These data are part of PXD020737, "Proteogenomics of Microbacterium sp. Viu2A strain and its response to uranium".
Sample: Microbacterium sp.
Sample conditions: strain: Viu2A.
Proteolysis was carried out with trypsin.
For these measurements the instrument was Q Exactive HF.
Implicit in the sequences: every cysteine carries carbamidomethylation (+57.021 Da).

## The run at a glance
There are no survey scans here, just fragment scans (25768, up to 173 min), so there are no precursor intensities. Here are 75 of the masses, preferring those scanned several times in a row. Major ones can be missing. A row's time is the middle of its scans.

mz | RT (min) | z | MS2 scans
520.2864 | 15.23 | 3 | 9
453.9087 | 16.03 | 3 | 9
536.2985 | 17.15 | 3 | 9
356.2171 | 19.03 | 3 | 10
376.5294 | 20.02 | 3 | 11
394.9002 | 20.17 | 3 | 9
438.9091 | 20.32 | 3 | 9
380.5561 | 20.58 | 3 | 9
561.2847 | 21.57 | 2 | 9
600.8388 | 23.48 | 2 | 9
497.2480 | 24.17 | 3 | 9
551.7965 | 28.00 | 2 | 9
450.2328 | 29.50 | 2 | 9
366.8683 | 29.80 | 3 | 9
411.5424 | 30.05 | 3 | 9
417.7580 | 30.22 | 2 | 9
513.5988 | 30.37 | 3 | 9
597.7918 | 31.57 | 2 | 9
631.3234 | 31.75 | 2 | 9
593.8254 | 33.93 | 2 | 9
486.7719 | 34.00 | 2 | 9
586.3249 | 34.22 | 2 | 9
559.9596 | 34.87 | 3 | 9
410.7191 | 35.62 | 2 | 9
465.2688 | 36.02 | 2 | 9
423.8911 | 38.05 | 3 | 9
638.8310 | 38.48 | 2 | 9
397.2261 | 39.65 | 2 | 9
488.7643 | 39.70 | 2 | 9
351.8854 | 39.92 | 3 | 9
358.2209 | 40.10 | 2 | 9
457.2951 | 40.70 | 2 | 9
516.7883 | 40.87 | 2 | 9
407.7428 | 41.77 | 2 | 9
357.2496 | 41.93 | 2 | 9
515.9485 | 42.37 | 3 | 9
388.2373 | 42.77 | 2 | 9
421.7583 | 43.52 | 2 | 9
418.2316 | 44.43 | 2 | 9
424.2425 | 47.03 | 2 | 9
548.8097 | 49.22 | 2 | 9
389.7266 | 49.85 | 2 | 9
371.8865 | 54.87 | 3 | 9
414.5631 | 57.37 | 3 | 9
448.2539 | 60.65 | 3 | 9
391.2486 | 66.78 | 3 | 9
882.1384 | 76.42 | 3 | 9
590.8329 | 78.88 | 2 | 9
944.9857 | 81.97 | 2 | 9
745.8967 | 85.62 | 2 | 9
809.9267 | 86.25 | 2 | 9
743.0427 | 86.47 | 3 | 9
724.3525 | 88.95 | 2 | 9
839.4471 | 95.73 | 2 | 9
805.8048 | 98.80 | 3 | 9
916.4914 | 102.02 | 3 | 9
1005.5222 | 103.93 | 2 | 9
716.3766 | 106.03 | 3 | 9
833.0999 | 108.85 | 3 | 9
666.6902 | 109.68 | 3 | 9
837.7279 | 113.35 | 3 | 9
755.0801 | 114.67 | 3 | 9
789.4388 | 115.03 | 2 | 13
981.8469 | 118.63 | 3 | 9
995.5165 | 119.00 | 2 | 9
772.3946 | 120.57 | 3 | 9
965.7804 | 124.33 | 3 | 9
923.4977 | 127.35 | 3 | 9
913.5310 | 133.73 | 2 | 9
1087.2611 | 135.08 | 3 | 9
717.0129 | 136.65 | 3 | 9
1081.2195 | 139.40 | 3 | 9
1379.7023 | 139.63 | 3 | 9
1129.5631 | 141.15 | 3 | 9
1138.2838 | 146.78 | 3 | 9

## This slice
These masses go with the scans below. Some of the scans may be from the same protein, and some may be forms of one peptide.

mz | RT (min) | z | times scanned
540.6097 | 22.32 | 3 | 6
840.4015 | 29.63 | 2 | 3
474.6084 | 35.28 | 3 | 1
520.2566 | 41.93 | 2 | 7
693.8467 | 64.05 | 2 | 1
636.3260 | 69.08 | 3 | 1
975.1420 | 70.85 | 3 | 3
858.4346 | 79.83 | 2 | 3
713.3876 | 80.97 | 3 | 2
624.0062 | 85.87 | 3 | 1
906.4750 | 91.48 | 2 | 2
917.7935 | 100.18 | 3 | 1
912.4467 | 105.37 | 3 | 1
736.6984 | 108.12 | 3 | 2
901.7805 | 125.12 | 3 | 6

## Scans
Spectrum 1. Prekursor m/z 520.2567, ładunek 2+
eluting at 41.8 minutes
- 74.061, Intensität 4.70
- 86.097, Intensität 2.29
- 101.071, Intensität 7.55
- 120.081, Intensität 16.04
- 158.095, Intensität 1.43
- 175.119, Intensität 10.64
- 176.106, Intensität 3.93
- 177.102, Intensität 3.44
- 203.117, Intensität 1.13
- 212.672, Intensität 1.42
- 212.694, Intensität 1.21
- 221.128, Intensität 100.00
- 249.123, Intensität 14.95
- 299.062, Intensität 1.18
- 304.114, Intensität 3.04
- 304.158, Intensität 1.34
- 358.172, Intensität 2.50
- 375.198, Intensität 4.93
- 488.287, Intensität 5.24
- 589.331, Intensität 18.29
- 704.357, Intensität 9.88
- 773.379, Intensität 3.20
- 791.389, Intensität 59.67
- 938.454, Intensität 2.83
Putative IDs:
1. TFSDTIAER, probability 0.99
Source protein: DNA starvation/stationary phase protection protein (F6W70_05315, A0AAD3X3Y5, Microbacterium maritypicum)
Assigned peaks: 74.061 is a1; 86.097 is imm(L/I); 120.081 is imm(F); 175.119 is y1; 221.128 is a2; 249.123 is b2; 304.114 is internal-SDT; 304.158 is y2; 358.172 is y3-NH3; 375.198 is y3; 488.287 is y4; 589.331 is y5; 704.357 is y6; 773.379 is y7-H2O; 791.389 is y7; 938.454 is y8

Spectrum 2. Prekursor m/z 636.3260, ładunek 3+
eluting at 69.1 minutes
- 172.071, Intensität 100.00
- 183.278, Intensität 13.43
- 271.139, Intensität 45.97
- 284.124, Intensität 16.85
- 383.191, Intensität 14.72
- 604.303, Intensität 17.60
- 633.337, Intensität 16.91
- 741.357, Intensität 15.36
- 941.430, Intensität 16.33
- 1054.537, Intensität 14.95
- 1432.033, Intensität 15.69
Putative IDs:
1. GNVVTPADVLEAHGSDAVR, probability 0.90
Source protein: Valine--tRNA ligase (valS, A0AAD3X5E4, Microbacterium maritypicum)
Assigned peaks: 172.071 is b2; 271.139 is b3; 284.124 is internal-PAD; 383.191 is internal-PADV; 604.303 is y6; 741.357 is y7; 941.430 is y9; 1054.537 is y10

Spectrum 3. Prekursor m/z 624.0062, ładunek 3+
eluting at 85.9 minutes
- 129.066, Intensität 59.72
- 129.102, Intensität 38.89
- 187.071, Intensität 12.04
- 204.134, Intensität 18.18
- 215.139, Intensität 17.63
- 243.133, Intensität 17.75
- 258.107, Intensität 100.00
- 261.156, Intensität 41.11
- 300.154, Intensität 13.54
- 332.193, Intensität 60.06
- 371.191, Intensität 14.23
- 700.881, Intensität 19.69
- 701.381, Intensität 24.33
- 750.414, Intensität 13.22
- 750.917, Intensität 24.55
Putative IDs:
1. AGELVDDAVGRGATLLAGGK, probability 0.90
Source protein: NAD-dependent succinate-semialdehyde dehydrogenase (NMQ05_14295, A0ACD4B3R4, Microbacterium maritypicum)
Assigned peaks: 129.066 is b2; 129.102 is y1-H2O; 187.071 is internal-GE; 204.134 is y2; 215.139 is internal-TL; 243.133 is internal-EL; 258.107 is b3; 261.156 is y3; 300.154 is internal-GEL; 332.193 is y4; 371.191 is b4; 700.881 is y15++; 701.381 is y15++ isotope; 750.414 is y16++

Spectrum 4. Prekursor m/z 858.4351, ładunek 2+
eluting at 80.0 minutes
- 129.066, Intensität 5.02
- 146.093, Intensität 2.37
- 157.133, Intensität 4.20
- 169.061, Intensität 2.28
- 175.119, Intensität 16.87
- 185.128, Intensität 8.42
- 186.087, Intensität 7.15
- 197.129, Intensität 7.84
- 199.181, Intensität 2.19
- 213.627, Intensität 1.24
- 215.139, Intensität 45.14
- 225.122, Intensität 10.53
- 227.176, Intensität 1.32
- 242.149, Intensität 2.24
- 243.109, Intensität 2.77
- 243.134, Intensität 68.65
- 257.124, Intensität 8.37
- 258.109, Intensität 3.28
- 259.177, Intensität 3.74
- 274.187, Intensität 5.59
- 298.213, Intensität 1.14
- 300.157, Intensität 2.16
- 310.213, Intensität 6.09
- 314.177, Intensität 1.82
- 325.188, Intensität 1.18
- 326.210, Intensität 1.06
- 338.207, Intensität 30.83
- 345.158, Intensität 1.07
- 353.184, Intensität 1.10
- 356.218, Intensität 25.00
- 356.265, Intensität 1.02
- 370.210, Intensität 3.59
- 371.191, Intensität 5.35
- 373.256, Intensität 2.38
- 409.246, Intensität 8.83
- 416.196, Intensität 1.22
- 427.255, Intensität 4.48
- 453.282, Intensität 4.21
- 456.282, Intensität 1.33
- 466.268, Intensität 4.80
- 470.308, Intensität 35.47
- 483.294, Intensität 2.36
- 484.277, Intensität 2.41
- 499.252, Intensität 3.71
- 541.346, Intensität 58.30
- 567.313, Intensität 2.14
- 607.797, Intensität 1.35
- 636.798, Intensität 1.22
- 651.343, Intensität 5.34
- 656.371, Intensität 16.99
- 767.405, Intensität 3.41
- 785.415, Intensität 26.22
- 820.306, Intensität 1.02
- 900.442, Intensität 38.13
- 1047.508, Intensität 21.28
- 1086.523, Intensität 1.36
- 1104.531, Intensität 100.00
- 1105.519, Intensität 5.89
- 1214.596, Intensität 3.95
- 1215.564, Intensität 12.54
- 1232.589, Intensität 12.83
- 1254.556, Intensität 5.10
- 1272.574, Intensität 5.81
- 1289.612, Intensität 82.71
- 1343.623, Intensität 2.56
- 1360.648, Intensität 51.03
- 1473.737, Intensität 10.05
Putative IDs:
1. ELLAGQGFDEDAPVVR, probability 0.99
Source protein: Elongation factor Tu (tuf, A0ACD4B3X4, Microbacterium maritypicum)
Assigned peaks: 129.066 is internal-AG; 157.133 is internal-LA-CO; 175.119 is y1; 185.128 is internal-LA; 186.087 is internal-GQ; 197.129 is internal-PV; 199.181 is internal-LL-CO; 215.139 is a2; 225.122 is b2-H2O; 227.176 is internal-LL; 242.149 is internal-LAG; 243.109 is internal-GQG; 243.134 is b2; 257.124 is internal-AGQ; 274.187 is y2; 298.213 is internal-LLA; 338.207 is b3-H2O; 356.218 is b3; 370.210 is internal-LAGQ; 373.256 is y3; 409.246 is b4-H2O; 427.255 is b4; 453.282 is y4-NH3; 456.282 is a5; 466.268 is b5-H2O; 470.308 is y4; 484.277 is b5; 541.346 is y5; 607.797 is y11-H2O++; 636.798 is y12-NH3++; 651.343 is b7-H2O; 656.371 is y6; 767.405 is y7-H2O; 785.415 is y7; 900.442 is y8; 1047.508 is y9; 1086.523 is y10-H2O; 1104.531 is y10; 1215.564 is y11-NH3; 1232.589 is y11; 1272.574 is y12-NH3; 1289.612 is y12; 1343.623 is b13; 1360.648 is y13; 1473.737 is y14

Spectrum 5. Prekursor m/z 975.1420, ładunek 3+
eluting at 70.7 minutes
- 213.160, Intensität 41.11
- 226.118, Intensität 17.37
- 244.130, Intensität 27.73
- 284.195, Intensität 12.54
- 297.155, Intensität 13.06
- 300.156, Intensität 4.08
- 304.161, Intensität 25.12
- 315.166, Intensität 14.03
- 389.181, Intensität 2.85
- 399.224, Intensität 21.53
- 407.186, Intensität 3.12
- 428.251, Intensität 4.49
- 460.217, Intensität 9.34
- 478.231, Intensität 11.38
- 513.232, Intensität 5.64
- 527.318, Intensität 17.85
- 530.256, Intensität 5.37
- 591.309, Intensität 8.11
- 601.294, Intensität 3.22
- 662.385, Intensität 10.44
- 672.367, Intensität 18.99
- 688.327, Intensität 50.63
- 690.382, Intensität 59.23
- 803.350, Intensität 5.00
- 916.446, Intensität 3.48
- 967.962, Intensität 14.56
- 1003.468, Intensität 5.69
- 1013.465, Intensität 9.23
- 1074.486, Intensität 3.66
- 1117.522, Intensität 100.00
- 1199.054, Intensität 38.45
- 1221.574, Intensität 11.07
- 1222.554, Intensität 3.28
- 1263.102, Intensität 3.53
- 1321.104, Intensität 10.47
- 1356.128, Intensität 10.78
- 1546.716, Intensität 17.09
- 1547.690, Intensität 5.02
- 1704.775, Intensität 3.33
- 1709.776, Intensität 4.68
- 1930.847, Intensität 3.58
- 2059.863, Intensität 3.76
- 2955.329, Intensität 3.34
Putative IDs:
1. VLADKYPSDTNVQRDFASIDSAPEER, probability 0.99
Source protein: Elongation factor Tu (tuf, A0ACD4B3X4, Microbacterium maritypicum)
Assigned peaks: 213.160 is b2; 244.130 is internal-DK; 284.195 is b3; 300.156 is internal-LAD; 304.161 is y2; 315.166 is internal-ADK; 399.224 is b4; 428.251 is internal-LADK; 478.231 is internal-ADKY; 513.232 is y4-NH3; 527.318 is b5; 530.256 is y4; 601.294 is y5; 662.385 is a6; 672.367 is b6-H2O; 688.327 is y6; 690.382 is b6; 803.350 is y7; 967.962 is y17++; 1003.468 is y9; 1117.522 is y20++; 1199.054 is y21++; 1221.574 is y11; 1263.102 is y22++; 1356.128 is y24++

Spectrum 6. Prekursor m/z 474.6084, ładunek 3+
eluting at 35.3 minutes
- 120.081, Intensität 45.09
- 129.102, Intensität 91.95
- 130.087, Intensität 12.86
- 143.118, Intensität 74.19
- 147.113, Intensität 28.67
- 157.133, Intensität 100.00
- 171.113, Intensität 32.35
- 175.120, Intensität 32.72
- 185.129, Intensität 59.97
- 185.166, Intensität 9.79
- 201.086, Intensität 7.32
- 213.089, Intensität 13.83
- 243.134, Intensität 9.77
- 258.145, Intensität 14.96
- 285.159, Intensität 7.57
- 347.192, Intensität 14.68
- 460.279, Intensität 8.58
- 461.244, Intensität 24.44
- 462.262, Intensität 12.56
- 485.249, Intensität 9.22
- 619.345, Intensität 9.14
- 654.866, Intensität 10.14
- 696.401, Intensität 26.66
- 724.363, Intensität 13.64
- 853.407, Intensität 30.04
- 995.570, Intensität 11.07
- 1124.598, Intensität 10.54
Putative IDs:
1. LALENGKHVLAEK, probability 0.99
Source protein: Gfo/Idh/MocA family oxidoreductase (NMQ05_12830, A0ACD4B366, Microbacterium maritypicum)
Assigned peaks: 129.102 is y1-H2O; 130.087 is y1-NH3; 147.113 is y1; 157.133 is a2; 185.129 is b2; 201.086 is internal-AE; 243.134 is internal-LE; 258.145 is y2-H2O; 347.192 is y3; 460.279 is y4; 619.345 is y11++; 654.866 is y12++; 696.401 is y6; 995.570 is y9; 1124.598 is y10

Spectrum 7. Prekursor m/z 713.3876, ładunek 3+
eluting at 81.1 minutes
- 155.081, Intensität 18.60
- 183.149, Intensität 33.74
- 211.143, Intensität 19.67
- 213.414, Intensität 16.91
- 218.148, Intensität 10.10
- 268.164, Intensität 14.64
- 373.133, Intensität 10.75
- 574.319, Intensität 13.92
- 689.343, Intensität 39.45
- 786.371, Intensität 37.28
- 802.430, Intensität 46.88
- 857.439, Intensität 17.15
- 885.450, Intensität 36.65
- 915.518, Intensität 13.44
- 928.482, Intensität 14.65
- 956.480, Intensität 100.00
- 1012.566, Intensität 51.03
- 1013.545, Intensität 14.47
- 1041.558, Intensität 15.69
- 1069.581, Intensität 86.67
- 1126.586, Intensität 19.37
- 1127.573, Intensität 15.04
Putative IDs:
1. IGRGTEDGVAIGPLIDADAVAK, probability 0.90
Source protein: NAD-dependent succinate-semialdehyde dehydrogenase (NMQ05_14295, A0ACD4B3R4, Microbacterium maritypicum)
Assigned peaks: 155.081 is internal-GP; 183.149 is internal-PL-CO; 211.143 is internal-PL; 218.148 is y2; 268.164 is internal-IGP; 373.133 is internal-DADA; 574.319 is y6; 689.343 is y7; 786.371 is b8; 802.430 is y8; 885.450 is b9; 915.518 is y9; 928.482 is a10; 956.480 is b10; 1012.566 is y10; 1069.581 is b11; 1126.586 is b12

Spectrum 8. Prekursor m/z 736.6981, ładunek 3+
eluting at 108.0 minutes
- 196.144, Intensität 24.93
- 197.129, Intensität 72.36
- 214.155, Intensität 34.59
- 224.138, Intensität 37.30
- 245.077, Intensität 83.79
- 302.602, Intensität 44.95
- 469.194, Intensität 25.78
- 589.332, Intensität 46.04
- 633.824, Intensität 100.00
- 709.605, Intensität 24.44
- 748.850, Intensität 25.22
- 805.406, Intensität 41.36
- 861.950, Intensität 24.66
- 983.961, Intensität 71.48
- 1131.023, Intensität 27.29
Putative IDs:
1. QLDEIIDDARTFSDTIAER, probability 0.90
Source protein: DNA starvation/stationary phase protection protein (F6W70_05315, A0AAD3X3Y5, Microbacterium maritypicum)
Assigned peaks: 214.155 is a2; 224.138 is b2-H2O; 245.077 is internal-DE; 469.194 is b4-NH3; 589.332 is y5; 633.824 is y11++; 748.850 is y13++; 805.406 is y14++; 861.950 is y15++; 983.961 is y17++

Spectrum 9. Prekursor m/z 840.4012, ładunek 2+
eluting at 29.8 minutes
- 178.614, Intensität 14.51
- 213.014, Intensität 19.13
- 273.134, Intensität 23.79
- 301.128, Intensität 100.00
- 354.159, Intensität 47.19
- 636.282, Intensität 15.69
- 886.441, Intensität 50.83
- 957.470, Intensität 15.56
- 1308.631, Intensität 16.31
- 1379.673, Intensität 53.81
Putative IDs:
1. HYAHVDAPGHADYVK, probability 0.90
Source protein: Elongation factor Tu (tuf, A0ACD4B3X4, Microbacterium maritypicum)
Assigned peaks: 273.134 is a2; 301.128 is b2; 354.159 is b3-H2O; 636.282 is b12++; 886.441 is y8; 957.470 is y9; 1308.631 is y12; 1379.673 is y13

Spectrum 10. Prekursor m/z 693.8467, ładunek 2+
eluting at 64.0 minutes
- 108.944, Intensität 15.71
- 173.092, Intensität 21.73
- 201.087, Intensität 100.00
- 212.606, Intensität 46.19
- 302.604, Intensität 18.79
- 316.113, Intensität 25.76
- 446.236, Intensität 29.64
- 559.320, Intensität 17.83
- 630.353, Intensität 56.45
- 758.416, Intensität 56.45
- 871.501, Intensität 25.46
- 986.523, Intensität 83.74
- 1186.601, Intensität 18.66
Putative IDs:
1. AEAEDLQALAAER, probability 0.99
Source protein: Gfo/Idh/MocA family oxidoreductase (NMQ05_12830, A0ACD4B366, Microbacterium maritypicum)
Assigned peaks: 173.092 is a2; 201.087 is b2; 316.113 is internal-AED; 446.236 is y4; 559.320 is y5; 630.353 is y6; 758.416 is y7; 871.501 is y8; 986.523 is y9; 1186.601 is y11

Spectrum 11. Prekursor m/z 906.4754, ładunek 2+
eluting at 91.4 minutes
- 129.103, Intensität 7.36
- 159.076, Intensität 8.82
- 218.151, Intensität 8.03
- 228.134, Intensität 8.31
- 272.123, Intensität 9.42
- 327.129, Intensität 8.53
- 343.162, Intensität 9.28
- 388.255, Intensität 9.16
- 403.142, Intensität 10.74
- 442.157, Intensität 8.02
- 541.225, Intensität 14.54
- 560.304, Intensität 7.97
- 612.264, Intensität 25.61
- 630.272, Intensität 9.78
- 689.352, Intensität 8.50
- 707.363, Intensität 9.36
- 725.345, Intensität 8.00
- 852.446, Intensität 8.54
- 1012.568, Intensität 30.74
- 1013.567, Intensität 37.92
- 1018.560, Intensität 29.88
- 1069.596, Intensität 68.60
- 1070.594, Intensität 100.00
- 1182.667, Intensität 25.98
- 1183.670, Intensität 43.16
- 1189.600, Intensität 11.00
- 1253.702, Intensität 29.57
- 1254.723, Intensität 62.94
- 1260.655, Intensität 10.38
Against scan 7, this peptide measures about 326.20 Da lighter. Recurring here: that scan's y2, y7 and y10. Moved by the same mass: that scan's b10 to 630.272 (b7 here).
Putative IDs:
1. GTEDGVAIGPLIDADAVAK, probability 0.99
Source protein: NAD-dependent succinate-semialdehyde dehydrogenase (NMQ05_14295, A0ACD4B3R4, Microbacterium maritypicum)
Assigned peaks: 129.103 is y1-H2O; 159.076 is b2; 218.151 is y2; 272.123 is internal-DGV; 343.162 is internal-DGVA; 388.255 is y4; 403.142 is b4; 442.157 is b5-H2O; 541.225 is b6-H2O; 612.264 is b7-H2O; 630.272 is b7; 689.352 is y7; 725.345 is b8-H2O; 1012.568 is y10; 1013.567 is y10 isotope; 1069.596 is y11; 1182.667 is y12; 1253.702 is y13
Likely co-fragmented peptide: LGGPDLAGNPTLFDAVQK/2 at m/z 906.98, with 228.134 is b3; 560.304 is y5; 1018.560 is y9; 1260.655 is y12

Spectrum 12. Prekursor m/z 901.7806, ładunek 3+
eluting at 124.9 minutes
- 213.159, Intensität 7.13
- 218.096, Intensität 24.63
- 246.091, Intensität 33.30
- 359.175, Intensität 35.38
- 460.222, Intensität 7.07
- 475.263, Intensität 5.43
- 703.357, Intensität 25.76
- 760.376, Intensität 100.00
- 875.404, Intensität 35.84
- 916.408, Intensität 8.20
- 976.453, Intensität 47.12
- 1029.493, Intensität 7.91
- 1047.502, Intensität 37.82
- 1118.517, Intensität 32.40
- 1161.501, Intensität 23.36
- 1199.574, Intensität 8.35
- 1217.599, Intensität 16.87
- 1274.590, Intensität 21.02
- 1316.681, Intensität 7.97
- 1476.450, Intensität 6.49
Putative IDs:
1. NMITGAAQMDGAILVVAATDGPMAQTR, probability 0.99
Source protein: Elongation factor Tu (tuf, A0ACD4B3X4, Microbacterium maritypicum)
Assigned peaks: 213.159 is internal-LV; 218.096 is a2; 246.091 is b2; 359.175 is b3; 460.222 is b4; 475.263 is y4; 703.357 is y6; 760.376 is y7; 875.404 is y8; 976.453 is y9; 1047.502 is y10; 1118.517 is y11; 1161.501 is b12; 1199.574 is y12-H2O; 1217.599 is y12; 1274.590 is b13; 1316.681 is y13

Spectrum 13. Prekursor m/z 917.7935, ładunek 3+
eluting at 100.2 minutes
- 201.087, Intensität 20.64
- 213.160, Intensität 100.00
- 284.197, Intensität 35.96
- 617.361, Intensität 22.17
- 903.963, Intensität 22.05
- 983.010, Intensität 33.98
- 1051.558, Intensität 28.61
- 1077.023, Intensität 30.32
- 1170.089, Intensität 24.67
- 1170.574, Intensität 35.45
Putative IDs:
1. VLAEGEGMSAGLAATAVGDYRDLETVR, probability 0.90
Source protein: N5-carboxyaminoimidazole ribonucleotide synthase (purK, A0AAD3X4E4, Microbacterium maritypicum)
Assigned peaks: 201.087 is internal-AE; 213.160 is b2; 284.197 is b3; 617.361 is y5; 903.963 is y17++; 983.010 is y19++; 1051.558 is y8; 1077.023 is y21++; 1170.089 is y23++

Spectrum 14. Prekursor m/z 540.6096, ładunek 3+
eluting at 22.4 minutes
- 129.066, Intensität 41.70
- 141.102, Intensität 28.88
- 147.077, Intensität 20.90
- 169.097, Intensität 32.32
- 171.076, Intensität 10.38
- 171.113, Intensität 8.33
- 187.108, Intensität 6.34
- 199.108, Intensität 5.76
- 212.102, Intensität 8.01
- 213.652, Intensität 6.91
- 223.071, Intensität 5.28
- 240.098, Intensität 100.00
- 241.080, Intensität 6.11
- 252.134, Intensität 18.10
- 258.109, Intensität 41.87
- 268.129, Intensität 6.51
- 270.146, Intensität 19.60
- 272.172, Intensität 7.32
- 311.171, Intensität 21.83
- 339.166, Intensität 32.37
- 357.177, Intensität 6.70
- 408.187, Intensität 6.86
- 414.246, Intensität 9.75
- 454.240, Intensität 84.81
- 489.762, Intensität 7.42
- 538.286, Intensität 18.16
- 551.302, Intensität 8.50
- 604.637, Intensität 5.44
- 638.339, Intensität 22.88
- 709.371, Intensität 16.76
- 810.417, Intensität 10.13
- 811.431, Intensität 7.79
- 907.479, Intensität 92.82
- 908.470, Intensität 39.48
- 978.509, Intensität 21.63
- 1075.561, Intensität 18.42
Putative IDs:
1. ANAAQVSAGRLSSEMK, probability 0.60
2. something unlisted, probability 0.40
Source protein: ABC transporter (RSA3_07625, A0A147F8U1, Microbacterium testaceum), if the peptide is right
Assigned peaks: 129.066 is internal-AG; 169.097 is internal-VS-H2O; 187.108 is internal-VS; 240.098 is b3-NH3; 339.166 is y6-NH3++; 414.246 is internal-GRLS; 454.240 is y8++; 489.762 is y9++; 709.371 is y14-NH3++; 810.417 is prec++; 907.479 is y8; 908.470 is b10-H2O; 978.509 is y9

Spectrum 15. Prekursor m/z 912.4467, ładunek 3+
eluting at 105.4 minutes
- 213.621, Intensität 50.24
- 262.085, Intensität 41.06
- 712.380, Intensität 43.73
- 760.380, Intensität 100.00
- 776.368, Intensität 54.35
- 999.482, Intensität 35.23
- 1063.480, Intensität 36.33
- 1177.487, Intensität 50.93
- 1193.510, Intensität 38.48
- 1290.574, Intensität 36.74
Putative IDs:
1. NM(+15.99)ITGAAQMDGAILVVAATDGPM(+15.99)AQTR, probability 0.55
2. something unlisted, probability 0.45
Source protein: Elongation factor Tu (tuf, A0ACD4B3X4, Microbacterium maritypicum), if the peptide is right
Assigned peaks: 262.085 is b2; 776.368 is y7; 999.482 is y10-CH4SO; 1063.480 is y10; 1177.487 is b12; 1290.574 is b13

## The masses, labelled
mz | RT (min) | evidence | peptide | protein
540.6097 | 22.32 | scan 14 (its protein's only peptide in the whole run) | ANAAQVSAGRLSSEMK (uncertain) | ABC transporter (A0A147F8U1), if the peptide is right (rests on one peptide)
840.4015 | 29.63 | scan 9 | HYAHVDAPGHADYVK | tuf
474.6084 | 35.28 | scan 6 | LALENGKHVLAEK | Gfo/Idh/MocA family oxidoreductase (A0ACD4B366)
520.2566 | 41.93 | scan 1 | TFSDTIAER | DNA starvation/stationary phase protection protein (A0AAD3X3Y5)
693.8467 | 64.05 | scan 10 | AEAEDLQALAAER | Gfo/Idh/MocA family oxidoreductase (A0ACD4B366)
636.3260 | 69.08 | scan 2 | GNVVTPADVLEAHGSDAVR | valS
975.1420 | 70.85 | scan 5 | VLADKYPSDTNVQRDFASIDSAPEER | tuf
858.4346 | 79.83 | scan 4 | ELLAGQGFDEDAPVVR | tuf
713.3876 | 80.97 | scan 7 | IGRGTEDGVAIGPLIDADAVAK | NAD-dependent succinate-semialdehyde dehydrogenase (A0ACD4B3R4)
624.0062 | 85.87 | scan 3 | AGELVDDAVGRGATLLAGGK | NAD-dependent succinate-semialdehyde dehydrogenase (A0ACD4B3R4)
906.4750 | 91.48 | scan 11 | GTEDGVAIGPLIDADAVAK | NAD-dependent succinate-semialdehyde dehydrogenase (A0ACD4B3R4)
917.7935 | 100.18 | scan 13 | VLAEGEGMSAGLAATAVGDYRDLETVR | purK
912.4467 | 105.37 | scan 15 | NM(+15.99)ITGAAQMDGAILVVAATDGPM(+15.99)AQTR (uncertain) | tuf, if the peptide is right
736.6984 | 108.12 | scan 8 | QLDEIIDDARTFSDTIAER | DNA starvation/stationary phase protection protein (A0AAD3X3Y5)
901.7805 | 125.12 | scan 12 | NMITGAAQMDGAILVVAATDGPMAQTR | tuf

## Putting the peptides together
- Scans 1 and 8: 2 peptides of DNA starvation/stationary phase protection protein (F6W70_05315, A0AAD3X3Y5, Microbacterium maritypicum). These scans cover residues 71-89 of its 180 residues.
- Scans 3, 7 and 11: 3 peptides of NAD-dependent succinate-semialdehyde dehydrogenase (NMQ05_14295, A0ACD4B3R4, Microbacterium maritypicum). These scans cover residues 323-364 of its 488 residues.
- Scans 4, 5, 9 and 12: 4 peptides of Elongation factor Tu (tuf, A0ACD4B3X4, Microbacterium maritypicum). These scans cover residues 35-60, 79-120 and 159-174 of its 396 residues. Scan 15 may belong here too.
- Scans 6 and 10: 2 peptides of Gfo/Idh/MocA family oxidoreductase (NMQ05_12830, A0ACD4B366, Microbacterium maritypicum). These scans cover residues 83-95 and 102-114 of its 328 residues.